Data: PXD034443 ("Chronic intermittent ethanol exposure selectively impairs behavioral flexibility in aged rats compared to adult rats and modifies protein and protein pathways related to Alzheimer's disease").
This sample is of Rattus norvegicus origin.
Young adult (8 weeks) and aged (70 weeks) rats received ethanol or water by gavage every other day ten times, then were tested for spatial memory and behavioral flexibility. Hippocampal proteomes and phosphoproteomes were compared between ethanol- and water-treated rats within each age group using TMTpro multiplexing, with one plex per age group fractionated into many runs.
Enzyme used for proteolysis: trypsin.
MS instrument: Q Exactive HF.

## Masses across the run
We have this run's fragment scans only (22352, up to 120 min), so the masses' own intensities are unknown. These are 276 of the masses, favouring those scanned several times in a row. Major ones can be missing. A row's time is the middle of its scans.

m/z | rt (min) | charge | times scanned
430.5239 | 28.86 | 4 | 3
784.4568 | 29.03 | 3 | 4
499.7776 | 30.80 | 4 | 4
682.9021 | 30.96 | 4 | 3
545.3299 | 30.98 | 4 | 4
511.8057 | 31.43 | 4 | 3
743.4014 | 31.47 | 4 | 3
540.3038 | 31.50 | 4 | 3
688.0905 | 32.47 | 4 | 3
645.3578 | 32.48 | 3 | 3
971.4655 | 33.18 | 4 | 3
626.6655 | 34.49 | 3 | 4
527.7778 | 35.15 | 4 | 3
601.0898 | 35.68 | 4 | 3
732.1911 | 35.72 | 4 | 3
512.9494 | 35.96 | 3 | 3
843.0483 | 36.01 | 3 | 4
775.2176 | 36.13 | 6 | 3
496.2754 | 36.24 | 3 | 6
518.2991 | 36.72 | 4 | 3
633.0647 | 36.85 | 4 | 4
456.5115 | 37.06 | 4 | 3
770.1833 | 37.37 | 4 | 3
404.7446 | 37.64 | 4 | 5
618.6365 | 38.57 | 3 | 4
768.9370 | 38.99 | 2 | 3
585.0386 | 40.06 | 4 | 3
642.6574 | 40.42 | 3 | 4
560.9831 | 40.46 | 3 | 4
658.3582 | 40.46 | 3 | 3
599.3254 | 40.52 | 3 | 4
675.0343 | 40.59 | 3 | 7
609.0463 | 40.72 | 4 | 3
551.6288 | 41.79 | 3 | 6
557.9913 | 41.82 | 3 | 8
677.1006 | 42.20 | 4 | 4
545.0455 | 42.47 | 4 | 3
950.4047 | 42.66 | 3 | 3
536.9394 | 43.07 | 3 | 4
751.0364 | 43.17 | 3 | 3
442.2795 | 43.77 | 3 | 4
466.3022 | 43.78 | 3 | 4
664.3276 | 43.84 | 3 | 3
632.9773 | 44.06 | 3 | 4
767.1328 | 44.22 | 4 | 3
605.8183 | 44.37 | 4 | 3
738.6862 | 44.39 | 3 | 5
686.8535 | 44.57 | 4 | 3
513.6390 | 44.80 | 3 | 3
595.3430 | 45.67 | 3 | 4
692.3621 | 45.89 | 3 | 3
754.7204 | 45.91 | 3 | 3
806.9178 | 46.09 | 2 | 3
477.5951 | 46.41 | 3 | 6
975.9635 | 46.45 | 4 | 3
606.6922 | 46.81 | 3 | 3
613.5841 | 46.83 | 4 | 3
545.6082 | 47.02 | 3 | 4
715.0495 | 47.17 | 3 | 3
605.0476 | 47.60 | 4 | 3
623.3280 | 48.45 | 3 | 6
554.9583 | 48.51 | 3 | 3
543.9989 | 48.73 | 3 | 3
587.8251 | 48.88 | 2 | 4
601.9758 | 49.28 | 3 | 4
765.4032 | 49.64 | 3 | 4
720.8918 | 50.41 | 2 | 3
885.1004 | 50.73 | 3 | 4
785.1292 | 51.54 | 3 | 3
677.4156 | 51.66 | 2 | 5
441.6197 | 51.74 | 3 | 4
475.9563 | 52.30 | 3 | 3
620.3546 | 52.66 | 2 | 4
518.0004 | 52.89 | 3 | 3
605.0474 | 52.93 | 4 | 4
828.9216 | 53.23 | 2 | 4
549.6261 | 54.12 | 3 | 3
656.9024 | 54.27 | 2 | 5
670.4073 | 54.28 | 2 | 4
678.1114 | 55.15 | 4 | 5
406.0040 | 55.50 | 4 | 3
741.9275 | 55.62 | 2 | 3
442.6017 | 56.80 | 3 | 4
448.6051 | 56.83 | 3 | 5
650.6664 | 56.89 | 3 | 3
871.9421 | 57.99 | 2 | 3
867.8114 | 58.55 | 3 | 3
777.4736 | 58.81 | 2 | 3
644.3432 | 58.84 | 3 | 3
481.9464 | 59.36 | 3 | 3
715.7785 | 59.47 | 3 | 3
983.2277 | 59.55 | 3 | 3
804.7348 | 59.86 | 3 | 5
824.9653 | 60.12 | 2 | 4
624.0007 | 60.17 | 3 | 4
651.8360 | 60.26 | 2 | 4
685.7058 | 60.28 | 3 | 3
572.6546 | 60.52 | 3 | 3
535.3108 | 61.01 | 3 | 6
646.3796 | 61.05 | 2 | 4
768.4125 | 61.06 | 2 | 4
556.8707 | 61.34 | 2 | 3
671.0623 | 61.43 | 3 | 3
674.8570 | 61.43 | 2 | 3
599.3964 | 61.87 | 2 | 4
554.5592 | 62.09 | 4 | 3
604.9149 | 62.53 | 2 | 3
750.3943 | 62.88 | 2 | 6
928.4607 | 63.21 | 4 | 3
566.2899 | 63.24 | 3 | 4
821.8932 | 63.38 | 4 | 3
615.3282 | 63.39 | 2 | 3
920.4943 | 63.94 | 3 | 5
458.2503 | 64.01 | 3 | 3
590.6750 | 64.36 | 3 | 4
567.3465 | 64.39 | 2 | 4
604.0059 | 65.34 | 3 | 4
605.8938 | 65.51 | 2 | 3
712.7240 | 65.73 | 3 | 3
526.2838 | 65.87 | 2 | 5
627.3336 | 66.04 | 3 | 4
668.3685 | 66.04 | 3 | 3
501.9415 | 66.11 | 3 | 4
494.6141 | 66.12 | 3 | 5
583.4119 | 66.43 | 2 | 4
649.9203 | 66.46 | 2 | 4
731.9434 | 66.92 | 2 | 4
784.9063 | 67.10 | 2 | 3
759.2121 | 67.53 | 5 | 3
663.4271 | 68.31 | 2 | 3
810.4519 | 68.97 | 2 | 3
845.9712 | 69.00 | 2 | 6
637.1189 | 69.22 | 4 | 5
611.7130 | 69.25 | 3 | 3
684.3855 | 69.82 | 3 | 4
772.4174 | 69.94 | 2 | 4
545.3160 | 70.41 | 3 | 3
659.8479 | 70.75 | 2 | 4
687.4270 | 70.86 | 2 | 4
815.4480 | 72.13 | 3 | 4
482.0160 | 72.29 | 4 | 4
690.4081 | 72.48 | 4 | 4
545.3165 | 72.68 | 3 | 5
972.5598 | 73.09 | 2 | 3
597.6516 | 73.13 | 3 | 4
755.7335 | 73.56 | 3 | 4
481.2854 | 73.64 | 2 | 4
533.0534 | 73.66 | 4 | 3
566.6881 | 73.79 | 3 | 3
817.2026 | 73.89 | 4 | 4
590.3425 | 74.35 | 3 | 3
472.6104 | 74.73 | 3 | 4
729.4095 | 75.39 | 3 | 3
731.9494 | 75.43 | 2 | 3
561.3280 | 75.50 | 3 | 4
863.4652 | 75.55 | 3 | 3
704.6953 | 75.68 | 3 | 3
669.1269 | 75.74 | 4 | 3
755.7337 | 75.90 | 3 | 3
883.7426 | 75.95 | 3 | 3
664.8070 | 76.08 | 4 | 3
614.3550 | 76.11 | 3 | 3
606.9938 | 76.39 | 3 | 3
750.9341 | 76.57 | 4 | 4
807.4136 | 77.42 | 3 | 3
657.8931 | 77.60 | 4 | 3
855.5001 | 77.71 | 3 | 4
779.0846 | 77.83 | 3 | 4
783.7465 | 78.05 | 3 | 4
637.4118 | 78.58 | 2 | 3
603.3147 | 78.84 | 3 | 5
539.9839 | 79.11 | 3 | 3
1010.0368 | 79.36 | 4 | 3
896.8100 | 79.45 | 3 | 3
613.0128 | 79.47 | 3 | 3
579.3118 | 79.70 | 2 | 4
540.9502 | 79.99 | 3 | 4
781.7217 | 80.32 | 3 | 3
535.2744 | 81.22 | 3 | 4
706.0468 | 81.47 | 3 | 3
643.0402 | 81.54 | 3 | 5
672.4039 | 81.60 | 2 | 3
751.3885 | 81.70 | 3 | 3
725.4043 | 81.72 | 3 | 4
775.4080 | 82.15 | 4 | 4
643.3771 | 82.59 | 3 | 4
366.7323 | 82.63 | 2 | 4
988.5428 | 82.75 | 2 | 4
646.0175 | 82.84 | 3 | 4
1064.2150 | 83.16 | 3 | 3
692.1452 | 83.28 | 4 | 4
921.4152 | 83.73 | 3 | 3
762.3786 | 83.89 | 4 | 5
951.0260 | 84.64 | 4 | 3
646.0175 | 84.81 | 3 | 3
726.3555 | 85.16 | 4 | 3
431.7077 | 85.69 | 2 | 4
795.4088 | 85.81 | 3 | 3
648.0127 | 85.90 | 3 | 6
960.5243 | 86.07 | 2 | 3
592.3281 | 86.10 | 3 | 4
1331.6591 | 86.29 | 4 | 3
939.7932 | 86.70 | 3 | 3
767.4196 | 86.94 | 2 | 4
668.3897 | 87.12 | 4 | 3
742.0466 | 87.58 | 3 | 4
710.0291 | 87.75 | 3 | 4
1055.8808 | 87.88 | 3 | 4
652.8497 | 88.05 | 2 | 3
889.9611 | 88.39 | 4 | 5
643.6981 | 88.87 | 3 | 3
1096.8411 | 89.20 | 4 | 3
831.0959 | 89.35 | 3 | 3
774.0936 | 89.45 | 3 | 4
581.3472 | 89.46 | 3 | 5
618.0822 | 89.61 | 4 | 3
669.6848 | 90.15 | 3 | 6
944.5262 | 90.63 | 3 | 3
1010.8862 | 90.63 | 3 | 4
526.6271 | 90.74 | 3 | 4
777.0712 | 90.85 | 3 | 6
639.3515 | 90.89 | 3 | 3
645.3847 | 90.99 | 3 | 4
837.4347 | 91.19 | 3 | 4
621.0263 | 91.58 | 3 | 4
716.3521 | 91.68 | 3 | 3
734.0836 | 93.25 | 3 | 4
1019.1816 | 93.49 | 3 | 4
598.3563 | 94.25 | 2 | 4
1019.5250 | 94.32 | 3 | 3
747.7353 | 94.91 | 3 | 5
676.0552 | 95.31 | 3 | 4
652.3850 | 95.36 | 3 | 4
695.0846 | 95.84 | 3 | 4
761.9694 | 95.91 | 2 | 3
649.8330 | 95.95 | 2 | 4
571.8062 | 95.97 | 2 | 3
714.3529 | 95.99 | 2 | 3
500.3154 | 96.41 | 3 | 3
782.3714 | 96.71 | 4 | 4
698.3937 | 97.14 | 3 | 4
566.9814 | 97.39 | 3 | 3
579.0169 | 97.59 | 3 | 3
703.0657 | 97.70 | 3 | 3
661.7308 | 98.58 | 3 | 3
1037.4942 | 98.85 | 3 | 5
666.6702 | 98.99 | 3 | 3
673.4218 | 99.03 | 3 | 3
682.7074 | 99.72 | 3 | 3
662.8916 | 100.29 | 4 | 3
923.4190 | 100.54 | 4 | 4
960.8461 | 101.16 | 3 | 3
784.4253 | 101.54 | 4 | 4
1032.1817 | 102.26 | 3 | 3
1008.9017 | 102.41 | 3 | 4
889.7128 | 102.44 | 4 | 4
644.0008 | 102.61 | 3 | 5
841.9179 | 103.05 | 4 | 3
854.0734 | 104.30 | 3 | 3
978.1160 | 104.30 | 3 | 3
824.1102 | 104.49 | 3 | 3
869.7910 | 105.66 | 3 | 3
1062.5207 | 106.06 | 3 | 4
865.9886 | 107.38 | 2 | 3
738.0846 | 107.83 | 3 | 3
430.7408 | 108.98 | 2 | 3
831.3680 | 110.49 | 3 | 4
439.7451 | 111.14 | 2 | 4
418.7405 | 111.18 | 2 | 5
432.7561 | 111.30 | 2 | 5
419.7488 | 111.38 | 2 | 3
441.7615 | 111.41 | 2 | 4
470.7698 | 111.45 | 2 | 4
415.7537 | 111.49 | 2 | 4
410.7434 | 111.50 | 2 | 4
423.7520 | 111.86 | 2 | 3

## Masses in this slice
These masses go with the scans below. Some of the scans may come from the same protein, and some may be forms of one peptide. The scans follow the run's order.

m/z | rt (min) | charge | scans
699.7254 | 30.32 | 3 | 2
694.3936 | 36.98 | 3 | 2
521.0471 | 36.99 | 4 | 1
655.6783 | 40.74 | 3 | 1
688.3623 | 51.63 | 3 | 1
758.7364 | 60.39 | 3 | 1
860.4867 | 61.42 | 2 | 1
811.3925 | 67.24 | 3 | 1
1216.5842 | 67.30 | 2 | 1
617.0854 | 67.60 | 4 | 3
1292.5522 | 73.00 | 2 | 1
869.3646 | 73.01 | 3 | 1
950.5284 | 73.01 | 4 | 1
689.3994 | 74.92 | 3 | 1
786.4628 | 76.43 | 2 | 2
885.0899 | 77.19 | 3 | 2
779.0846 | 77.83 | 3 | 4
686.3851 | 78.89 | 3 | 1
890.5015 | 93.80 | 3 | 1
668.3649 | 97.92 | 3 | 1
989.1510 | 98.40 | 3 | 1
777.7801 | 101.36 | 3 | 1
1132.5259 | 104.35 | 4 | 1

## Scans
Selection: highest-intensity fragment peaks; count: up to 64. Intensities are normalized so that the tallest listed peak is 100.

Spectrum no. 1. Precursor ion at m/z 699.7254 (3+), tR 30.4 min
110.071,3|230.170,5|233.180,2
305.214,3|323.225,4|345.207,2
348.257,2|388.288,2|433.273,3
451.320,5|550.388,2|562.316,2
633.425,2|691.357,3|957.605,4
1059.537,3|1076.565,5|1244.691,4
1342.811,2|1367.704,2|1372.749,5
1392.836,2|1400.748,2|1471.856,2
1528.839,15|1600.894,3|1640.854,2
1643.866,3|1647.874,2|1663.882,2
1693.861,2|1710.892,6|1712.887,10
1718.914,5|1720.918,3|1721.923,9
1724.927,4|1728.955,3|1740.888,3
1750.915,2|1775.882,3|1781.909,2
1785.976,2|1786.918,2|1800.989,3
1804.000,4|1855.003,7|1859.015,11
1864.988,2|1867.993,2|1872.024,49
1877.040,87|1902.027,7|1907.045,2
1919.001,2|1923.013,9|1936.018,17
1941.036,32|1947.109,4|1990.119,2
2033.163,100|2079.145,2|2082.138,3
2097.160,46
Assignments:
451.320 y1 +K[+304.2071]
550.388 y2 +V
433.273 b1 +[+304.2071]-Q
562.316 b2 +E
691.357 b3 +E
1076.565 b6 +TQR
1400.748 b9 +PVQ
633.425 y3-CH4SO
957.605 y6-CH4SO
1342.811 y9-CH4SO
1471.856 y10-CH4SO
1600.894 y11-CH4SO
1647.874 y11-NH3
1059.537 b6-NH3
1372.749 a9
2097.160 parent
305.214 whole tag
ID: [+304.2071]-QEETQRPVQM[+15.9949]VK[+304.2071] (0.90)

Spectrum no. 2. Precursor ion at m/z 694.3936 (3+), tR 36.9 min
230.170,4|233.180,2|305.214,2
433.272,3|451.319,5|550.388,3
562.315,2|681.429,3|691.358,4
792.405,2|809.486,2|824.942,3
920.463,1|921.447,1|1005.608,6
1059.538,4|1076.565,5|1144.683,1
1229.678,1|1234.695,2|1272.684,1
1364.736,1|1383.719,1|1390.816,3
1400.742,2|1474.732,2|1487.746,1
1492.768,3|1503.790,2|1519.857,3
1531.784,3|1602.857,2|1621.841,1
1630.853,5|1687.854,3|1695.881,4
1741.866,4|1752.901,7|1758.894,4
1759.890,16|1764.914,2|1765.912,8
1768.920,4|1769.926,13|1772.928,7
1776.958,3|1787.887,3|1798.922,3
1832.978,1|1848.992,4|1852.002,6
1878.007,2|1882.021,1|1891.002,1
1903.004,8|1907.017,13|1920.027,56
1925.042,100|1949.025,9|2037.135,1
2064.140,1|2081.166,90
Relative to scan 1, this peptide measures about 16.00 Da lighter. The peaks in common include scan 1's b1, b2, b3, b6, b9, y1 and y2.
Assignments:
451.319 y1 +K[+304.2071]
550.388 y2 +V
681.429 y3 +M
809.486 y4 +Q
1005.608 y6 +PV
1390.816 y9 +TQR
1519.857 y10 +E
433.272 b1 +[+304.2071]-Q
562.315 b2 +E
691.358 b3 +E
792.405 b4 +T
920.463 b5 +Q
1076.565 b6 +R
1272.684 b8 +PV
1400.742 b9 +Q
1531.784 b10 +M
1630.853 b11 +V
1144.683 y7-NH3
1059.538 b6-NH3
1383.719 b9-NH3
1503.790 a10
1602.857 a11
2081.166 parent
305.214 whole tag
ID: [+304.2071]-QEETQRPVQMVK[+304.2071] (0.90)

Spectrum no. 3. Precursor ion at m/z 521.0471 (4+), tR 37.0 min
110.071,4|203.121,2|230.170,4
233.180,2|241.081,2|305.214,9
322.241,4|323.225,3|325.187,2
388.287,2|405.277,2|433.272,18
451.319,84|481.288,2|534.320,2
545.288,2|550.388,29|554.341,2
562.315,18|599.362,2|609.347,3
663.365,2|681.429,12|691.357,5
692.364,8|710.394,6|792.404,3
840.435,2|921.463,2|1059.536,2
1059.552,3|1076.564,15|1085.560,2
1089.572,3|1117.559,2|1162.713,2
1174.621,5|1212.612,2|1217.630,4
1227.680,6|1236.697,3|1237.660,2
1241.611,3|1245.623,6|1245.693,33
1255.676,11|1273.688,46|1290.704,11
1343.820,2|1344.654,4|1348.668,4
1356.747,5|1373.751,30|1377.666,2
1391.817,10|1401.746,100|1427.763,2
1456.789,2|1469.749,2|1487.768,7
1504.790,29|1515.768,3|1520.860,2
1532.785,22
Same neutral mass as scan 2, in a different charge state and at about the same time. Shared peaks include scan 2's b1, b2, b3, b4, b6, y1, y2 and y3.
Assignments:
451.319 y1 +K[+304.2071]
550.388 y2 +V
681.429 y3 +M
433.272 b1 +[+304.2071]-Q
562.315 b2 +E
691.357 b3 +E
792.404 b4 +T
1076.564 b6 +QR
545.288 b2-NH3
1059.536 b6-NH3
692.364 b9-NH3++
405.277 a1
534.320 a2
663.365 a3
325.187 PVQ internal
481.288 QRPV internal
305.214 whole tag
ID: [+304.2071]-QEETQRPVQMVK[+304.2071] (0.99)

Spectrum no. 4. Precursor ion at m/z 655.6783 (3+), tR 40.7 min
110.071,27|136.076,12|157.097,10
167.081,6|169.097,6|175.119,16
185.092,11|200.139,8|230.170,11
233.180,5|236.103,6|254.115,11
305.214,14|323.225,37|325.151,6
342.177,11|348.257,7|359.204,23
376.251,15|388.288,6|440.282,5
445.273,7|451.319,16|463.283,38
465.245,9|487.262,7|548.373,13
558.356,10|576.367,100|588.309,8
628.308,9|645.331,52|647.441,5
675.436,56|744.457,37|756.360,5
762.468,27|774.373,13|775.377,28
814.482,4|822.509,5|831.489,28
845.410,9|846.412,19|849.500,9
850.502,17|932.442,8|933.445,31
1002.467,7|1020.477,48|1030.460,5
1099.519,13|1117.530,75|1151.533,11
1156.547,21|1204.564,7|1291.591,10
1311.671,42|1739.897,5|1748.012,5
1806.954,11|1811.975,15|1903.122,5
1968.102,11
Assignments:
175.119 y1 +R
359.204 y3 +PS
487.262 y4 +Q
588.309 y5 +T
645.331 y6 +G
774.373 y7 +E
845.410 y8 +A
932.442 y9 +S
376.251 b1 +[+304.2071]-A
463.283 b2 +S
576.367 b3 +L
675.436 b4 +V
762.468 b5 +S
849.500 b6 +S
342.177 y3-NH3
628.308 y6-NH3
756.360 y7-H2O
445.273 b2-H2O
558.356 b3-H2O
744.457 b5-H2O
831.489 b6-H2O
348.257 a1
548.373 a3
647.441 a4
157.097 SP-CO internal
167.081 SP-H2O internal
185.092 SP internal
305.214 whole tag
ID: [+304.2071]-ASLVSSPSSAEGTQPSR (0.99)

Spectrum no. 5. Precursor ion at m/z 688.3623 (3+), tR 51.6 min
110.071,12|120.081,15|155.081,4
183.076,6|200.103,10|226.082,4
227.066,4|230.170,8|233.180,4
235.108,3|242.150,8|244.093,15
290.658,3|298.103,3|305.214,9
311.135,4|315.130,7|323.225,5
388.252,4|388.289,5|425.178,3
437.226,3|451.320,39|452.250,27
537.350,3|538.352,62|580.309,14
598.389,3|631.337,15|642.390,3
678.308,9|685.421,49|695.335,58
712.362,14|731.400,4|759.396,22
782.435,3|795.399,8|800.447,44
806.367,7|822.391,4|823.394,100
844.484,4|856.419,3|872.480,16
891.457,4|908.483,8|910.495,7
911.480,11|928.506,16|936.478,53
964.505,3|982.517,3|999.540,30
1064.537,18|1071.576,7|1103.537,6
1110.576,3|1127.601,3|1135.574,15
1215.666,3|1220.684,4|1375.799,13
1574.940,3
Assignments:
451.320 y1 +K[+304.2071]
538.352 y2 +S
685.421 y3 +F
800.447 y4 +D
928.506 y5 +Q
999.540 y6 +A
1127.601 y7 +Q
452.250 b1 +[+304.2071]-M[+15.9949]
580.309 b2 +Q
695.335 b3 +D
823.394 b4 +Q
936.478 b5 +L
1064.537 b6 +Q
1135.574 b7 +A
782.435 y4-H2O
910.495 y5-H2O
911.480 y5-NH3
982.517 y6-NH3
1110.576 y7-NH3
631.337 b3-CH4SO
678.308 b3-NH3
759.396 b4-CH4SO
806.367 b4-NH3
872.480 b5-CH4SO
1071.576 b7-CH4SO
795.399 a4
908.483 a5
200.103 QA internal
235.108 FS internal
242.150 QL internal
244.093 QD internal
315.130 AQD internal
120.081 Imm-F
305.214 whole tag
ID: [+304.2071]-M[+15.9949]QDQLQAQDFSK[+304.2071] (0.99)

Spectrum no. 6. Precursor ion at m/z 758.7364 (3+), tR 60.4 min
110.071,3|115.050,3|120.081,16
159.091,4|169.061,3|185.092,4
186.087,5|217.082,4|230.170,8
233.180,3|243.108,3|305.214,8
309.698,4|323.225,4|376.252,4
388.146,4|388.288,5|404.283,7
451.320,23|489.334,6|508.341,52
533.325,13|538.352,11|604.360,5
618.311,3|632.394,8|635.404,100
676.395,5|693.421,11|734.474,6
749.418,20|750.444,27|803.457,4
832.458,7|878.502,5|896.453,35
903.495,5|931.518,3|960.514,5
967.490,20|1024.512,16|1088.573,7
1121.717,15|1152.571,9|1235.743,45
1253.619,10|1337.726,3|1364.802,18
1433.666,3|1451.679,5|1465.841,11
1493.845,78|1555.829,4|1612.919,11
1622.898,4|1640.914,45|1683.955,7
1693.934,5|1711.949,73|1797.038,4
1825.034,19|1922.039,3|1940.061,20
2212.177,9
Assignments:
451.320 y1 +K[+304.2071]
538.352 y2 +S
635.404 y3 +P
734.474 y4 +V
376.252 b1 +[+304.2071]-A
489.334 b2 +L
749.418 b4 +EM
896.453 b5 +M[+15.9949]
967.490 b6 +A
1024.512 b7 +G
1152.571 b8 +Q
1253.619 b9 +T
832.458 b5-CH4SO
903.495 b6-CH4SO
960.514 b7-CH4SO
1088.573 b8-CH4SO
1451.679 b11-H2O
305.214 whole tag
ID: [+304.2071]-ALEMM[+15.9949]AGQTTDAVPSK[+304.2071] (0.98)

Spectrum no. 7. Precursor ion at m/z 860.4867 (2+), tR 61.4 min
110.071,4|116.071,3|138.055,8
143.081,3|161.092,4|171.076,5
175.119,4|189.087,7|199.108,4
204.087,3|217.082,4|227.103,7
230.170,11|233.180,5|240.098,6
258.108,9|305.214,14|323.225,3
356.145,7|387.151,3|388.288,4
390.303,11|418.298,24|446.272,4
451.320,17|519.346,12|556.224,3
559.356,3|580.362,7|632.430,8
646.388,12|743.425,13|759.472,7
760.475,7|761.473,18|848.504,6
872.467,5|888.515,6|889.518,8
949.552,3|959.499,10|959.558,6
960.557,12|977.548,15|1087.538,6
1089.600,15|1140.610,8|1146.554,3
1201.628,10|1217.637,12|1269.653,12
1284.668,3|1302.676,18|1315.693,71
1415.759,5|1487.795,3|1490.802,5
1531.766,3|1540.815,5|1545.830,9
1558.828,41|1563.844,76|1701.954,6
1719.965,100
Assignments:
451.320 y1 +K[+304.2071]
580.362 y2 +E
743.425 y3 +Y
872.467 y4 +E
959.499 y5 +S
1201.628 y7 +LE
1302.676 y8 +T
418.298 b1 +[+304.2071]-I
519.346 b2 +T
632.430 b3 +L
761.473 b4 +E
848.504 b5 +S
977.548 b6 +E
1140.610 b7 +Y
1269.653 b8 +E
1284.668 y8-H2O
390.303 a1
949.552 a6
1719.965 parent
305.214 whole tag
ID: [+304.2071]-ITLESEYEK[+304.2071] (0.99)

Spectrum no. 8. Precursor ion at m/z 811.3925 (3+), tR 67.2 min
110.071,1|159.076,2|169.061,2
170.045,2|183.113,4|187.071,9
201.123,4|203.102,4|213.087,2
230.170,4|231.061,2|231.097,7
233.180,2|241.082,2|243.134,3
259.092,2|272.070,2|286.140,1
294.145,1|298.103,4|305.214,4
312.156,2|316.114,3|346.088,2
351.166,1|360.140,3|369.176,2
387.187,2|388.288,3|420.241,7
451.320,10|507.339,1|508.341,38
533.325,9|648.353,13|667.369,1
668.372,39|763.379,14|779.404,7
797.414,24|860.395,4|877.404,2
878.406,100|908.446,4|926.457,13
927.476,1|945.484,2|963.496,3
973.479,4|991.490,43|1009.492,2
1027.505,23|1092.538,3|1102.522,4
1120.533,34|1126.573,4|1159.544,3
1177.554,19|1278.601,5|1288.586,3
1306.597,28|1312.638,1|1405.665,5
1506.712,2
Assignments:
451.320 y1 +K[+304.2071]
508.341 y2 +G
668.372 y3 +C[+57.0215]
797.414 y4 +E
926.457 y5 +E
1027.505 y6 +T
1126.573 y7 +V
1312.638 y9 +GE
420.241 b1 +[+304.2071]-D
533.325 b2 +I
648.353 b3 +D
763.379 b4 +D
878.406 b5 +D
991.490 b6 +L
1120.533 b7 +E
1177.554 b8 +G
1306.597 b9 +E
1405.665 b10 +V
1506.712 b11 +T
779.404 y4-H2O
908.446 y5-H2O
1009.492 y6-H2O
860.395 b5-H2O
973.479 b6-H2O
1102.522 b7-H2O
1159.544 b8-H2O
1288.586 b9-H2O
963.496 a6
1092.538 a7
1278.601 a9
159.076 EG-CO internal
169.061 EG-H2O internal
183.113 VT-H2O internal
187.071 EG internal
201.123 VT internal
203.102 TE-CO internal
213.087 TE-H2O internal
231.061 DD internal
231.097 TE internal
241.082 EE-H2O internal
243.134 LE internal
259.092 EE internal
286.140 GEV internal
298.103 EGE-H2O internal
316.114 EGE internal
346.088 DDD internal
360.140 TEE internal
387.187 GEVT internal
305.214 whole tag
ID: [+304.2071]-DIDDDLEGEVTEEC[+57.0215]GK[+304.2071] (0.99)

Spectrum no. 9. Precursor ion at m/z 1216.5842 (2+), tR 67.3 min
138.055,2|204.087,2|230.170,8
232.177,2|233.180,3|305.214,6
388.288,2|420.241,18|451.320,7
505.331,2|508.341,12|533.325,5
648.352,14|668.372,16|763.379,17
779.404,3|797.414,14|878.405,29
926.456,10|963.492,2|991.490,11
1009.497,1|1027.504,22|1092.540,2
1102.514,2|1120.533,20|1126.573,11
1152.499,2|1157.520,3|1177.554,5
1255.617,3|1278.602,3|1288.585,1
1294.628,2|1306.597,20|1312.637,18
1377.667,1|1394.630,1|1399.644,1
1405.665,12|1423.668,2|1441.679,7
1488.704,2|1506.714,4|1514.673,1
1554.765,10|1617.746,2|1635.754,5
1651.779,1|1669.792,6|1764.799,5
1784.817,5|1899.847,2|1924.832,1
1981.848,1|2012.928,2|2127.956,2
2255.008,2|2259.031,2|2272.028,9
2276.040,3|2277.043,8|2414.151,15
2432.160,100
The same neutral mass as scan 8, in a different charge state and at about the same time. Recurring here: that scan's y1, y2, y3, y4, y5, y6, y7 and y9.
Assignments:
451.320 y1 +K[+304.2071]
508.341 y2 +G
668.372 y3 +C[+57.0215]
797.414 y4 +E
926.456 y5 +E
1027.504 y6 +T
1126.573 y7 +V
1255.617 y8 +E
1312.637 y9 +G
1441.679 y10 +E
1554.765 y11 +L
1669.792 y12 +D
1784.817 y13 +D
1899.847 y14 +D
2012.928 y15 +I
420.241 b1 +[+304.2071]-D
533.325 b2 +I
648.352 b3 +D
763.379 b4 +D
878.405 b5 +D
991.490 b6 +L
1120.533 b7 +E
1177.554 b8 +G
1306.597 b9 +E
1405.665 b10 +V
1506.714 b11 +T
1635.754 b12 +E
1764.799 b13 +E
1924.832 b14 +C[+57.0215]
1981.848 b15 +G
779.404 y4-H2O
1009.497 y6-H2O
1294.628 y9-H2O
1423.668 y10-H2O
1651.779 y12-H2O
1102.514 b7-H2O
1288.585 b9-H2O
1488.704 b11-H2O
1617.746 b12-H2O
505.331 a2
963.492 a6
1092.540 a7
1278.602 a9
1377.667 a10
2432.160 parent
305.214 whole tag
ID: [+304.2071]-DIDDDLEGEVTEEC[+57.0215]GK[+304.2071] (0.99)

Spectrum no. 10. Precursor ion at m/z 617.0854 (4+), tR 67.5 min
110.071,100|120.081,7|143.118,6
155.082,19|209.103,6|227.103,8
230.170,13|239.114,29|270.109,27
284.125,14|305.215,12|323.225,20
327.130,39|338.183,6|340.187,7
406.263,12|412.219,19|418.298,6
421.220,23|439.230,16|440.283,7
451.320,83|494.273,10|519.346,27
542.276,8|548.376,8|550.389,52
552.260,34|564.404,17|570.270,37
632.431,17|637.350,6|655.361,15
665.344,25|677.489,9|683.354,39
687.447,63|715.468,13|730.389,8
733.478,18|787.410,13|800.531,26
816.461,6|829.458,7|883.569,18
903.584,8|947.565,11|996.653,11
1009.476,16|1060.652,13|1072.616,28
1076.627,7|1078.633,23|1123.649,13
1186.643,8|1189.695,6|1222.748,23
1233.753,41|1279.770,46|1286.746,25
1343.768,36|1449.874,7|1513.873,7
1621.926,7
Assignments:
451.320 y1 +K[+304.2071]
550.389 y2 +V
687.447 y3 +H
800.531 y4 +L
947.565 y5 +M[+15.9949]
1060.652 y6 +L
1189.695 y7 +E
1286.746 y8 +P
1343.768 y9 +G
1513.873 y11 +GI
239.114 b2 +HT
338.183 b3 +V
439.230 b4 +T
570.270 b5 +M
683.354 b6 +I
1009.476 b10
883.569 y5-CH4SO
996.653 y6-CH4SO
1222.748 y8-CH4SO
1279.770 y9-CH4SO
1449.874 y11-CH4SO
1621.926 y13-CH4SO
421.220 b4-H2O
552.260 b5-H2O
665.344 b6-H2O
542.276 a5
655.361 a6
155.082 PG internal
227.103 PE internal
270.109 PGD internal
284.125 GPE internal
327.130 PGDG internal
340.187 PEL internal
110.071 Imm-H
305.215 whole tag
ID: HTVTMIPGDGIGPELM[+15.9949]LHVK[+304.2071] (0.99)

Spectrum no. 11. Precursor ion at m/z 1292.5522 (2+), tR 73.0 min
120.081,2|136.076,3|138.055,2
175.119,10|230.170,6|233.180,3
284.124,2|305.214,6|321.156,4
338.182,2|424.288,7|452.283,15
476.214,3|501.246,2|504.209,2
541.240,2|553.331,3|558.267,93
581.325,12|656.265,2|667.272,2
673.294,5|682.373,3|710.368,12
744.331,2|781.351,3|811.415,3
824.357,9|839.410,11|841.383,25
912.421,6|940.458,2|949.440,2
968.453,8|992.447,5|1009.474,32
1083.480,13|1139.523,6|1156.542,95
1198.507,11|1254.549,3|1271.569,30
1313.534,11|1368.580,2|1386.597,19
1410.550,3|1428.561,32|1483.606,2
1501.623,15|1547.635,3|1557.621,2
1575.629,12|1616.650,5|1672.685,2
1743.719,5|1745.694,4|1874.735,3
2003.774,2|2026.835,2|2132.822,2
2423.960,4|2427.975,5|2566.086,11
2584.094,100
Assignments:
175.119 y1 +R
338.182 y2 +Y
501.246 y3 +Y
558.267 y4 +G
673.294 y5 +D
744.331 y6 +A
841.383 y7 +P
912.421 y8 +A
1009.474 y9 +P
1156.542 y10 +F
1271.569 y11 +D
1386.597 y12 +D
1501.623 y13 +D
1616.650 y14 +D
1745.694 y15 +E
1874.735 y16 +E
2003.774 y17 +E
2132.822 y18 +E
452.283 b1 +[+304.2071]-F
581.325 b2 +E
710.368 b3 +E
839.410 b4 +E
968.453 b5 +E
1083.480 b6 +D
1198.507 b7 +D
1313.534 b8 +D
1428.561 b9 +D
1575.629 b10 +F
1672.685 b11 +P
1743.719 b12 +A
2026.835 b15 +PAD
321.156 y2-NH3
541.240 y4-NH3
656.265 y5-NH3
824.357 y7-NH3
992.447 y9-NH3
1139.523 y10-NH3
1254.549 y11-NH3
1368.580 y12-H2O
1483.606 y13-H2O
1410.550 b9-H2O
1557.621 b10-H2O
424.288 a1
553.331 a2
682.373 a3
811.415 a4
940.458 a5
1547.635 a10
2584.094 parent
284.124 PAD internal
504.209 PADGY internal
667.272 PADGYY internal
120.081 Imm-F
136.076 Imm-Y
305.214 whole tag
ID: [+304.2071]-FEEEEDDDDFPAPADGYYR (0.99)

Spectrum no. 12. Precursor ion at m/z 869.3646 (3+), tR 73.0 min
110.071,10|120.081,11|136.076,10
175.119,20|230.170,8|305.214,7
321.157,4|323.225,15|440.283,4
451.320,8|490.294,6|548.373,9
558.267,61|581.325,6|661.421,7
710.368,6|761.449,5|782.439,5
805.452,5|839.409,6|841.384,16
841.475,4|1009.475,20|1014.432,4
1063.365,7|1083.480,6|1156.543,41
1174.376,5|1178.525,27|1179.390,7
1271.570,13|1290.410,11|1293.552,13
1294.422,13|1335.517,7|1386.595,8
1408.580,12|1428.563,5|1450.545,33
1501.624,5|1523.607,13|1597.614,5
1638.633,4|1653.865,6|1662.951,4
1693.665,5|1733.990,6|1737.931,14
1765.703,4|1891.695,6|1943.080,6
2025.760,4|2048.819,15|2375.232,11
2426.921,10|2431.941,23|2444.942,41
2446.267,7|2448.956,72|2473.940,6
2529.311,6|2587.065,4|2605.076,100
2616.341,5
Compared with scan 11, this peptide measures about 21.98 Da heavier. Recurring here: that scan's b4, b6, y1, y4, y7, y9, y10 and y11. Moved by the same mass: scan 11's b8 to 1335.517, b9 to 1450.545, b10 to 1597.614, b12 to 1765.703, b15 to 2048.819.
Assignments:
175.119 y1 +R
558.267 y4 +GYY
841.384 y7 +PAD
1009.475 y9 +PA
1156.543 y10 +F
1271.570 y11 +D
1408.580 y12 +D[+21.9819]
1523.607 y13 +D
1638.633 y14 +D
2025.760 y17 +EEE
581.325 b2 +[+304.2071]-FE
710.368 b3 +E
839.409 b4 +E
1083.480 b6 +ED
1335.517 b8 +DD[+21.9819]
1450.545 b9 +D
1597.614 b10 +F
1765.703 b12 +PA
2048.819 b15 +PAD
321.157 y2-NH3
120.081 Imm-F
136.076 Imm-Y
305.214 whole tag
ID: [+304.2071]-FEEEEDDDDFPAPADGYYR with a sodium ion in place of a proton (+21.982 Da) (unlocalised) (0.90)

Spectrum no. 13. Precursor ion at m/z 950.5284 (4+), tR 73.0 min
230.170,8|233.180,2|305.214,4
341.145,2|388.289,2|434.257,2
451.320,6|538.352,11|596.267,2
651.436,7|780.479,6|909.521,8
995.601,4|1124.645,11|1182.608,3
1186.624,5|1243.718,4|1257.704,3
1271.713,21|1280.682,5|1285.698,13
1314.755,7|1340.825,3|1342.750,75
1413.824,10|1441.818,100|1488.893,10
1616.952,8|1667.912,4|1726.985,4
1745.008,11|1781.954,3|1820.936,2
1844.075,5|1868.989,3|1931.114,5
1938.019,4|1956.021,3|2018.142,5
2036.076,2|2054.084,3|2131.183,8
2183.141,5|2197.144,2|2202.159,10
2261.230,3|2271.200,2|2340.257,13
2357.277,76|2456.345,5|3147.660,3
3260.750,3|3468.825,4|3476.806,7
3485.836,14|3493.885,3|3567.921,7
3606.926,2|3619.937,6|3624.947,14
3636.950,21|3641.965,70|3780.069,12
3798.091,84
Assignments:
451.320 y1 +K[+304.2071]
538.352 y2 +S
651.436 y3 +I
780.479 y4 +E
909.521 y5 +E
1488.893 y7 +FK[+304.2071]
1616.952 y8 +Q
1745.008 y9 +Q
1844.075 y10 +V
1931.114 y11 +S
2018.142 y12 +S
2261.230 y14 +EN
434.257 b1 +[+304.2071]-E
995.601 b3 +K[+304.2071]E
1124.645 b4 +E
1271.713 b5 +F
1342.750 b6 +A
1441.818 b7 +V
1667.912 b9 +PE
1781.954 b10 +N
1868.989 b11 +S
1956.021 b12 +S
2183.141 b14 +VQ
1726.985 y9-H2O
2340.257 y15-H2O
1938.019 b12-H2O
1243.718 a5
1314.755 a6
1413.824 a7
341.145 PEN internal
305.214 whole tag
ID: [+304.2071]-EK[+304.2071]EEFAVPENSSVQQFK[+304.2071]EEISK[+304.2071] (0.99)

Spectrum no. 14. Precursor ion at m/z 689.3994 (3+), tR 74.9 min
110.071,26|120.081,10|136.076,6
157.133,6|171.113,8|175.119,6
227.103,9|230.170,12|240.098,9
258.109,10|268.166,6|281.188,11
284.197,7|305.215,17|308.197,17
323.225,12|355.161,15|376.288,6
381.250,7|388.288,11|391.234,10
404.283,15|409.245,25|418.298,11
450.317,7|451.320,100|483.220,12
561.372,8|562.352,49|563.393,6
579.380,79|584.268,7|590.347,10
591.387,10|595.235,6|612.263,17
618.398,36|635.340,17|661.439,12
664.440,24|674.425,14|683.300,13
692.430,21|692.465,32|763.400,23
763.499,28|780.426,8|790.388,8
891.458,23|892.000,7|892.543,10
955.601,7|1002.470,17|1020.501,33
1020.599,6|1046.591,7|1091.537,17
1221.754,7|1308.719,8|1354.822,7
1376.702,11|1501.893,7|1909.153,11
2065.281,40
Assignments:
451.320 y1 +K[+304.2071]
579.380 y2 +Q
692.465 y3 +L
763.499 y4 +A
892.543 y5 +E
1020.599 y6 +Q
892.000 y13++
171.113 b2 +LG
284.197 b3 +L
381.250 b4 +P
591.387 b6 +PL
692.430 b7 +T
1046.591 b10 +PEQ
561.372 y2-H2O
562.352 y2-NH3
674.425 b7-H2O
563.393 a6
664.440 a7
268.166 GLP internal
308.197 LPP internal
355.161 PEQ internal
409.245 PPLT internal
483.220 PEQQ internal
612.263 PEQQE internal
635.340 PPLTPE internal
683.300 PEQQEA internal
305.215 whole tag
ID: LGLPPLTPEQQEALQK[+304.2071] (0.99)

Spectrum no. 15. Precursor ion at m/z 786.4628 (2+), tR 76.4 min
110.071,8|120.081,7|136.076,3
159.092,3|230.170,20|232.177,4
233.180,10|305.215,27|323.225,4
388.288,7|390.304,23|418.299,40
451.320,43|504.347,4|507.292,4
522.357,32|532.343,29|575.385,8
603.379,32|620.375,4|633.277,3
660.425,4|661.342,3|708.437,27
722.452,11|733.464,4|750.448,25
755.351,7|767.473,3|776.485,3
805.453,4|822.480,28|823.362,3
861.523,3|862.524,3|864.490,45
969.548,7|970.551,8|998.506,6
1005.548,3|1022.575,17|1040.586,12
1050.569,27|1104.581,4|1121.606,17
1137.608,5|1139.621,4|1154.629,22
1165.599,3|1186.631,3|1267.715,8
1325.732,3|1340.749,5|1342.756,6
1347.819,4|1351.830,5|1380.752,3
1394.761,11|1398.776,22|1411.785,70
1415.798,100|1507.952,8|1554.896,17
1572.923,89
Assignments:
451.320 y1 +K[+304.2071]
522.357 y2 +A
708.437 y3 +W
822.480 y4 +N
969.548 y5 +F
1040.586 y6 +A
1154.629 y7 +N
418.299 b1 +[+304.2071]-I
532.343 b2 +N
603.379 b3 +A
750.448 b4 +F
864.490 b5 +N
1050.569 b6 +W
1121.606 b7 +A
805.453 y4-NH3
1137.608 y7-NH3
1104.581 b7-NH3
390.304 a1
504.347 a2
575.385 a3
722.452 a4
1022.575 a6
120.081 Imm-F
159.092 Imm-W
305.215 whole tag
970.551 y5 isotope
ID: [+304.2071]-INAFNWAK[+304.2071] (0.99)

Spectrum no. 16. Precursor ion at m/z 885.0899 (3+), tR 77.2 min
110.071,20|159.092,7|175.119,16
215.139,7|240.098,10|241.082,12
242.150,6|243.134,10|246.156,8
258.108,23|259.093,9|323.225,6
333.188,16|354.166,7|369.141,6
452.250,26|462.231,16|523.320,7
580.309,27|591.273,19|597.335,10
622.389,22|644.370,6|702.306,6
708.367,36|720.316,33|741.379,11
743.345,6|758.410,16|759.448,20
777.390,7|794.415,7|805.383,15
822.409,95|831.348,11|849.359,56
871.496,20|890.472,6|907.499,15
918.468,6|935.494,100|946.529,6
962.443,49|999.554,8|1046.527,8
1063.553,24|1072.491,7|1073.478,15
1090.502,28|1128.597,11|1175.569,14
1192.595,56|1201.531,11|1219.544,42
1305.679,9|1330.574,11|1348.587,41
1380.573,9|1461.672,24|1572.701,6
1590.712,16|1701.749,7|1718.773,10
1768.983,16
Assignments:
175.119 y1 +R
246.156 y2 +A
333.188 y3 +S
462.231 y4 +E
591.273 y5 +E
720.316 y6 +E
849.359 y7 +E
962.443 y8 +L
1090.502 y9 +Q
1219.544 y10 +E
1348.587 y11 +E
1461.672 y12 +L
1590.712 y13 +E
1718.773 y14 +Q
452.250 b1 +[+304.2071]-M[+15.9949]
580.309 b2 +Q
708.367 b3 +Q
822.409 b4 +N
935.494 b5 +I
1063.553 b6 +Q
1192.595 b7 +E
1305.679 b8 +L
702.306 y6-H2O
831.348 y7-H2O
1072.491 y9-H2O
1073.478 y9-NH3
1201.531 y10-H2O
1330.574 y11-H2O
1572.701 y13-H2O
1701.749 y14-NH3
644.370 b3-CH4SO
758.410 b4-CH4SO
805.383 b4-NH3
871.496 b5-CH4SO
918.468 b5-NH3
999.554 b6-CH4SO
1046.527 b6-NH3
1128.597 b7-CH4SO
1175.569 b7-NH3
794.415 a4
907.499 a5
215.139 EL-CO internal
240.098 QE-H2O internal
241.082 EE-H2O internal
242.150 IQ internal
243.134 EL internal
258.108 QE internal
259.093 EE internal
ID: [+304.2071]-M[+15.9949]QQNIQELEEQLEEEESAR (0.99)

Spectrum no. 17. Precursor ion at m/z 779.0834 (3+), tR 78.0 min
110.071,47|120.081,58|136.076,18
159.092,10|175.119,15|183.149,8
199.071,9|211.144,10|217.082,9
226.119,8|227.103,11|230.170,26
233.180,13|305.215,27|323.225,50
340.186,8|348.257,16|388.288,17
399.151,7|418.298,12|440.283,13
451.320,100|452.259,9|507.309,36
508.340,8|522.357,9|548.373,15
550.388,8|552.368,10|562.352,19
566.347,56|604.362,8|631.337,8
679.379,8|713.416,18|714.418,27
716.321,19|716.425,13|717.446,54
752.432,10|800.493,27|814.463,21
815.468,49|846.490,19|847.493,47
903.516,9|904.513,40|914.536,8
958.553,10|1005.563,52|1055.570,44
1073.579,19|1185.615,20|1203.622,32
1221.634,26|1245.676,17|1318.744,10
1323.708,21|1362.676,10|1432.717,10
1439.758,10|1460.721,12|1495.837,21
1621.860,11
Assignments:
451.320 y1 +K[+304.2071]
566.347 y2 +D
713.416 y3 +F
814.463 y4 +T
507.309 b2 +[+304.2071]-TT
604.362 b3 +P
717.446 b4 +L
846.490 b5 +E
903.516 b6 +G
1073.579 b8-H2O
340.186 PLE internal
120.081 Imm-F
305.215 whole tag
ID: [+304.2071]-TTPLEGTSEMAVTFDK[+304.2071] (0.99)

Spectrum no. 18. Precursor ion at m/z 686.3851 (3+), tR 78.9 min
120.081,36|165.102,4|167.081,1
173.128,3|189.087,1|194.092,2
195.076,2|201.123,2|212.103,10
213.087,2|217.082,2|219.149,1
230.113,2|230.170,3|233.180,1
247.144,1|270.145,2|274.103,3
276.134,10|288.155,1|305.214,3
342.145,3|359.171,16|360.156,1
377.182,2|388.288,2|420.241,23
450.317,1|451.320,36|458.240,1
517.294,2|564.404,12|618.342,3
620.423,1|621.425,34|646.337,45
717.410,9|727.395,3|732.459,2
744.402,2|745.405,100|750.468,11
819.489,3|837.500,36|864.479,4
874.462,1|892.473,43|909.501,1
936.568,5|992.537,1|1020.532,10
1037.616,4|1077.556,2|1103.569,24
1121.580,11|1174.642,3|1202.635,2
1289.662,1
Assignments:
451.320 y1 +K[+304.2071]
564.404 y2 +L
621.425 y3 +G
750.468 y4 +E
837.500 y5 +S
936.568 y6 +V
1037.616 y7 +T
420.241 b1 +[+304.2071]-D
517.294 b2 +P
646.337 b3 +E
745.405 b4 +V
892.473 b5 +F
1020.532 b6 +Q
1121.580 b7 +T
732.459 y4-H2O
819.489 y5-H2O
727.395 b4-H2O
874.462 b5-H2O
1103.569 b7-H2O
1202.635 b8-H2O
1289.662 b9-H2O
618.342 a3
717.410 a4
864.479 a5
992.537 a6
173.128 TV-CO internal
189.087 SE-CO internal
201.123 TV internal
212.103 QT-H2O internal
217.082 SE internal
219.149 VF-CO internal
230.113 QT internal
247.144 VF internal
270.145 TVS-H2O internal
274.103 SEG internal
276.134 FQ internal
288.155 TVS internal
359.171 FQT-H2O internal
377.182 FQT internal
120.081 Imm-F
305.214 whole tag
ID: [+304.2071]-DPEVFQTVSEGLK[+304.2071] (0.99)

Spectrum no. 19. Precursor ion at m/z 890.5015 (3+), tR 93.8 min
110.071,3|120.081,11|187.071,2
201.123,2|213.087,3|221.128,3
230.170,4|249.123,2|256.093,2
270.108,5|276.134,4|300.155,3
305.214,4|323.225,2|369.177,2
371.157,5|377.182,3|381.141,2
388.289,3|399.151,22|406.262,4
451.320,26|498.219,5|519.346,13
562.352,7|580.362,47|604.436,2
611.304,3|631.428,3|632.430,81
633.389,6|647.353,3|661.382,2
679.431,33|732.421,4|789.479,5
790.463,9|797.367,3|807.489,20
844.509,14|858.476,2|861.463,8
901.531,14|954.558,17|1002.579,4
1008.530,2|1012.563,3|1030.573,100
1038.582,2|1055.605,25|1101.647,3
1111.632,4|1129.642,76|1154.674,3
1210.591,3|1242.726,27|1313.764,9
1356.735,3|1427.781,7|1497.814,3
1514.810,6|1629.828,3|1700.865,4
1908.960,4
Assignments:
451.320 y1 +K[+304.2071]
580.362 y2 +E
679.431 y3 +V
807.489 y4 +Q
954.558 y5 +F
1055.605 y6 +T
1154.674 y7 +V
1356.735 y9 +DS
1427.781 y10 +A
406.262 b1 +[+304.2071]-T
519.346 b2 +I
632.430 b3 +L
844.509 b5 +PD
901.531 b6 +G
1030.573 b7 +E
1129.642 b8 +V
1242.726 b9 +I
1313.764 b10 +A
562.352 y2-H2O
789.479 y4-H2O
790.463 y4-NH3
1038.582 y6-NH3
1012.563 b7-H2O
1111.632 b8-H2O
1497.814 b12-H2O
604.436 a3
1002.579 a7
1101.647 a8
187.071 GE internal
201.123 VT internal
213.087 PD internal
221.128 TF-CO internal
249.123 TF internal
270.108 PDG internal
276.134 FQ internal
300.155 IAD internal
377.182 TFQ internal
399.151 PDGE internal
498.219 PDGEV internal
611.304 PDGEVI internal
120.081 Imm-F
305.214 whole tag
ID: [+304.2071]-TILPDGEVIADSVTFQVEK[+304.2071] (0.99)

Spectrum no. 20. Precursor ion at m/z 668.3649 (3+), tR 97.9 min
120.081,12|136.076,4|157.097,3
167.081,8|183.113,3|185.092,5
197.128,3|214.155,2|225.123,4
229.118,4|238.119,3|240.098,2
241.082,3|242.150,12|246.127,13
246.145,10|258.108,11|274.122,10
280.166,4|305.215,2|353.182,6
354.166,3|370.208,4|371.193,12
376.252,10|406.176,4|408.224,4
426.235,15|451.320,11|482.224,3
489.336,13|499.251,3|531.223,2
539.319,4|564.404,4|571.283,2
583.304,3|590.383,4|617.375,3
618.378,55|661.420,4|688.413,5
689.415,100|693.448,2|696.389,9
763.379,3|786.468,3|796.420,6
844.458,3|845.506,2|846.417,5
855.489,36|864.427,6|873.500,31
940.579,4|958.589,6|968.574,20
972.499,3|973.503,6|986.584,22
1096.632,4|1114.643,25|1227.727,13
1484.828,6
Assignments:
246.145 y2 +LN
406.176 y3 +C[+57.0215]
376.252 b1 +[+304.2071]-A
489.336 b2 +L
618.378 b3 +E
689.415 b4 +A
786.468 b5 +P
873.500 b6 +S
986.584 b7 +I
1114.643 b8 +Q
1227.727 b9 +I
1484.828 b11 +QE
229.118 y2-NH3
855.489 b6-H2O
968.574 b7-H2O
1096.632 b8-H2O
590.383 a3
661.420 a4
845.506 a6
958.589 a7
157.097 PS-CO internal
167.081 PS-H2O internal
185.092 PS internal
214.155 IQ-CO internal
240.098 QE-H2O internal
242.150 IQ internal
246.127 LC[+57.0215]-CO internal
258.108 QE internal
274.122 LC[+57.0215] internal
353.182 IQE-H2O internal
370.208 QIQ internal
371.193 IQE internal
426.235 PSIQ internal
499.251 QIQE internal
531.223 QELC[+57.0215] internal
539.319 PSIQI internal
305.215 whole tag
ID: [+304.2071]-ALEAPSIQIQELC[+57.0215]LN (0.99)

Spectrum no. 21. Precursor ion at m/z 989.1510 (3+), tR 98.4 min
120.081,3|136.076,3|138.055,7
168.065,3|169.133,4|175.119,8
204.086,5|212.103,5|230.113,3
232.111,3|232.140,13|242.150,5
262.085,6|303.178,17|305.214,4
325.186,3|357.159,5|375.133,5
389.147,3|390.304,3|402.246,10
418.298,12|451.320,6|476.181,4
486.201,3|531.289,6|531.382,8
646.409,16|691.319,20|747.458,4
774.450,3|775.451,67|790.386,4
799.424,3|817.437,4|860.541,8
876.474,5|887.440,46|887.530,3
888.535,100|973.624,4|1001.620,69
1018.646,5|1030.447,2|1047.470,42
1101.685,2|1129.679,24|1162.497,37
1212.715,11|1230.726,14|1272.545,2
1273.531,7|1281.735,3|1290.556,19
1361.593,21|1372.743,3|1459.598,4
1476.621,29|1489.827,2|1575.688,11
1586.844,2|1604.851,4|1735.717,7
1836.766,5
Assignments:
175.119 y1 +R
232.140 y2 +G
303.178 y3 +A
402.246 y4 +V
531.289 y5 +E
691.319 y6 +C[+57.0215]
790.386 y7 +V
887.440 y8 +P
1047.470 y9 +C[+57.0215]
1162.497 y10 +D
1290.556 y11 +Q
1361.593 y12 +A
1476.621 y13 +D
1575.688 y14 +V
1735.717 y15 +C[+57.0215]
1836.766 y16 +T
418.298 b1 +[+304.2071]-I
531.382 b2 +L
646.409 b3 +D
775.451 b4 +E
888.535 b5 +L
1001.620 b6 +L
1129.679 b7 +Q
1230.726 b8 +T
1489.827 b10 +C[+57.0215]V
1604.851 b11 +D
1030.447 y9-NH3
1272.545 y11-H2O
1273.531 y11-NH3
1459.598 y13-NH3
1212.715 b8-H2O
1372.743 b9-H2O
1586.844 b11-H2O
390.304 a1
747.458 a4
860.541 a5
973.624 a6
1101.685 a7
212.103 QT-H2O internal
230.113 QT internal
242.150 LQ internal
262.085 TC[+57.0215] internal
357.159 C[+57.0215]PV internal
375.133 C[+57.0215]VD internal
389.147 VC[+57.0215]E internal
476.181 TC[+57.0215]VD internal
486.201 PVC[+57.0215]E internal
305.214 whole tag
ID: [+304.2071]-ILDELLQTC[+57.0215]VDAQDC[+57.0215]PVC[+57.0215]EVAGR (0.99)

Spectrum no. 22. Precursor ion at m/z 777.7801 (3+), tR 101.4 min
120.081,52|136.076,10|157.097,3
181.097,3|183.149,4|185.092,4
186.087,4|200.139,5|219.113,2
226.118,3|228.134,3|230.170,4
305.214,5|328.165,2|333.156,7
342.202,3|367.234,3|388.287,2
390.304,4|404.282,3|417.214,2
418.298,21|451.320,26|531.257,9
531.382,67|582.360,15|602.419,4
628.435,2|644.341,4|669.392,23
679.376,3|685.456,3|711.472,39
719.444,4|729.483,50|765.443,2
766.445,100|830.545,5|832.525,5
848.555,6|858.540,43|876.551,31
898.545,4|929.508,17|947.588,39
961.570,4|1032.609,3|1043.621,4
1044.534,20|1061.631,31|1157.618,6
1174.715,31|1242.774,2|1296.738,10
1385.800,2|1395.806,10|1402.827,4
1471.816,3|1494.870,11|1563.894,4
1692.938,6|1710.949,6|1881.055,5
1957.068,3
Assignments:
451.320 y1 +K[+304.2071]
582.360 y2 +M
669.392 y3 +S
766.445 y4 +P
929.508 y5 +Y
1044.534 y6 +D
1157.618 y7 +I
418.298 b1 +[+304.2071]-I
531.382 b2 +I
628.435 b3 +P
729.483 b4 +T
876.551 b5 +F
947.588 b6 +A
1061.631 b7 +N
1174.715 b8 +L
1402.827 b10 +ID
711.472 b4-H2O
858.540 b5-H2O
1043.621 b7-H2O
1385.800 b10-NH3
390.304 a1
848.555 a5
157.097 PS-CO internal
185.092 PS internal
186.087 AN internal
200.139 NL-CO internal
219.113 FA internal
228.134 NL internal
333.156 FAN internal
342.202 LID internal
417.214 PTFA internal
531.257 PTFAN internal
644.341 PTFANL internal
120.081 Imm-F
136.076 Imm-Y
305.214 whole tag
ID: [+304.2071]-IIPTFANLIDYPSMK[+304.2071] (0.99)

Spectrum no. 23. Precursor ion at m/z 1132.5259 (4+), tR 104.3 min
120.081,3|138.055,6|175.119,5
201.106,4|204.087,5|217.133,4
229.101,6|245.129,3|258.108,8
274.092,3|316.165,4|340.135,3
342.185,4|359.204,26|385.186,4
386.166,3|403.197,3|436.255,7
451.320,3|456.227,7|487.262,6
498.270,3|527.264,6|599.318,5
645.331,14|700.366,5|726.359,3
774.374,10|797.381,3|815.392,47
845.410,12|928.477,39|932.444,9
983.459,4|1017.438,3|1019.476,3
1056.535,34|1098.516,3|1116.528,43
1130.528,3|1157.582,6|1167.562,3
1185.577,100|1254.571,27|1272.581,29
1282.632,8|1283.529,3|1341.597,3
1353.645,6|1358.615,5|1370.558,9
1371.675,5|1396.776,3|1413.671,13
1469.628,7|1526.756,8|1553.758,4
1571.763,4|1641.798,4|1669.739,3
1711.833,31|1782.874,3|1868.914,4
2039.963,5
Against scan 4, the neutral mass is about 2562.06 Da heavier. The peaks in common include that scan's y1, y3, y4, y6, y7, y8 and y9.
Assignments:
175.119 y1 +R
359.204 y3 +PS
487.262 y4 +Q
645.331 y6 +GT
774.374 y7 +E
845.410 y8 +A
932.444 y9 +S
1019.476 y10 +S
1116.528 y11 +P
1283.529 y12 +S[+79.9663]
1370.558 y13 +S
1469.628 y14 +V
1669.739 y16 +SL
436.255 b1 +[+304.2071]-M
599.318 b2 +Y
700.366 b3 +T
815.392 b4 +D
928.477 b5 +I
1056.535 b6 +Q
1185.577 b7 +E
1282.632 b8 +P
1413.671 b9 +M
1526.756 b10 +L
1711.833 b12 +NA
1782.874 b13 +A
2039.963 b15 +QE
1098.516 y11-H2O
1272.581 y13-H3PO4
1571.763 y16-H3PO4
797.381 b4-H2O
1167.562 b7-H2O
1157.582 a7
201.106 PM-CO internal
217.133 PF-CO internal
229.101 PM internal
245.129 PF internal
258.108 QE internal
316.165 PFA internal
342.185 PML internal
386.166 QEQ internal
403.197 PFAS internal
456.227 PMLN internal
527.264 PMLNA internal
120.081 Imm-F
ID: [+304.2071]-MYTDIQEPMLNAAQEQFGGNPFASLVSS[+79.9663]PSSAEGTQPSR (0.95)

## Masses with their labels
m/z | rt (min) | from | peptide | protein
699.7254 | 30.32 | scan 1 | [+304.2071]-QEETQRPVQM[+15.9949]VK[+304.2071] | Ehd3
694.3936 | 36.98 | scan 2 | [+304.2071]-QEETQRPVQMVK[+304.2071] | Ehd3
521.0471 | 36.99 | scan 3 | [+304.2071]-QEETQRPVQMVK[+304.2071] | Ehd3
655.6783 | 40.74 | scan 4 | [+304.2071]-ASLVSSPSSAEGTQPSR | Ubqln1
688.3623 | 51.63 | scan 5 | [+304.2071]-M[+15.9949]QDQLQAQDFSK[+304.2071] | Ehd3
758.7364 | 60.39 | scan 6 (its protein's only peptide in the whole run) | [+304.2071]-ALEMM[+15.9949]AGQTTDAVPSK[+304.2071] | Map4 (rests on one peptide)
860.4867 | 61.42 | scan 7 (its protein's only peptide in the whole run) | [+304.2071]-ITLESEYEK[+304.2071] | Cox16 (rests on one peptide)
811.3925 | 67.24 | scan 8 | [+304.2071]-DIDDDLEGEVTEEC[+57.0215]GK[+304.2071] | Puf60
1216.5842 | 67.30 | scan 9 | [+304.2071]-DIDDDLEGEVTEEC[+57.0215]GK[+304.2071] | Puf60
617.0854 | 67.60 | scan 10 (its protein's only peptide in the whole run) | HTVTMIPGDGIGPELM[+15.9949]LHVK[+304.2071] | Idh3g (rests on one peptide)
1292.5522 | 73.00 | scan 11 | [+304.2071]-FEEEEDDDDFPAPADGYYR | Sv2a
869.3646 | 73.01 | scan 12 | [+304.2071]-FEEEEDDDDFPAPADGYYR with a sodium ion in place of a proton (+21.982 Da); the site is not settled | Sv2a
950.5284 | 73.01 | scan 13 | [+304.2071]-EK[+304.2071]EEFAVPENSSVQQFK[+304.2071]EEISK[+304.2071] | Ubqln1
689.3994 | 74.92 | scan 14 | LGLPPLTPEQQEALQK[+304.2071] | Puf60
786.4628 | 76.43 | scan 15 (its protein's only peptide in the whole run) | [+304.2071]-INAFNWAK[+304.2071] | Farp1 (rests on one peptide)
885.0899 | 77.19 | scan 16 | [+304.2071]-M[+15.9949]QQNIQELEEQLEEEESAR | Myh9
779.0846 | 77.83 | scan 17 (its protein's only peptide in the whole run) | [+304.2071]-TTPLEGTSEMAVTFDK[+304.2071] | C1qtnf4 (rests on one peptide)
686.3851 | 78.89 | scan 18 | [+304.2071]-DPEVFQTVSEGLK[+304.2071] | Ehd3
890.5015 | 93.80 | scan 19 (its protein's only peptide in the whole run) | [+304.2071]-TILPDGEVIADSVTFQVEK[+304.2071] | Mug1 (rests on one peptide)
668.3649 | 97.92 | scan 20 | [+304.2071]-ALEAPSIQIQELC[+57.0215]LN | Scyl2
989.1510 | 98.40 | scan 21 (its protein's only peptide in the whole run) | [+304.2071]-ILDELLQTC[+57.0215]VDAQDC[+57.0215]PVC[+57.0215]EVAGR | Vwf (rests on one peptide)
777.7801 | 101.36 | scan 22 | [+304.2071]-IIPTFANLIDYPSMK[+304.2071] | Scyl2
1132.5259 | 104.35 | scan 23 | [+304.2071]-MYTDIQEPMLNAAQEQFGGNPFASLVSS[+79.9663]PSSAEGTQPSR | Ubqln1

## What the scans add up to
- Scans 1, 2, 3, 5 and 18: 3 peptides of EH domain-containing protein 3 (Ehd3, Q8R491). These scans cover residues 14-26, 359-370 and 399-410 of its 535 residues.
- Scans 4, 13 and 23: 3 peptides of Ubiquilin-1 (Ubqln1, Q9JJP9). These scans cover residues 37-58 and 266-304 of its 582 residues.
- Scans 8, 9 and 14: 2 peptides of Poly(U)-binding-splicing factor PUF60 (Puf60, Q9WV25). These scans cover residues 59-74 and 479-494 of its 564 residues.
- Scans 20 and 22: 2 peptides of SCY1-like protein 2 (Scyl2, A0A0G2JVC2). These scans cover residues 460-489 of its 934 residues.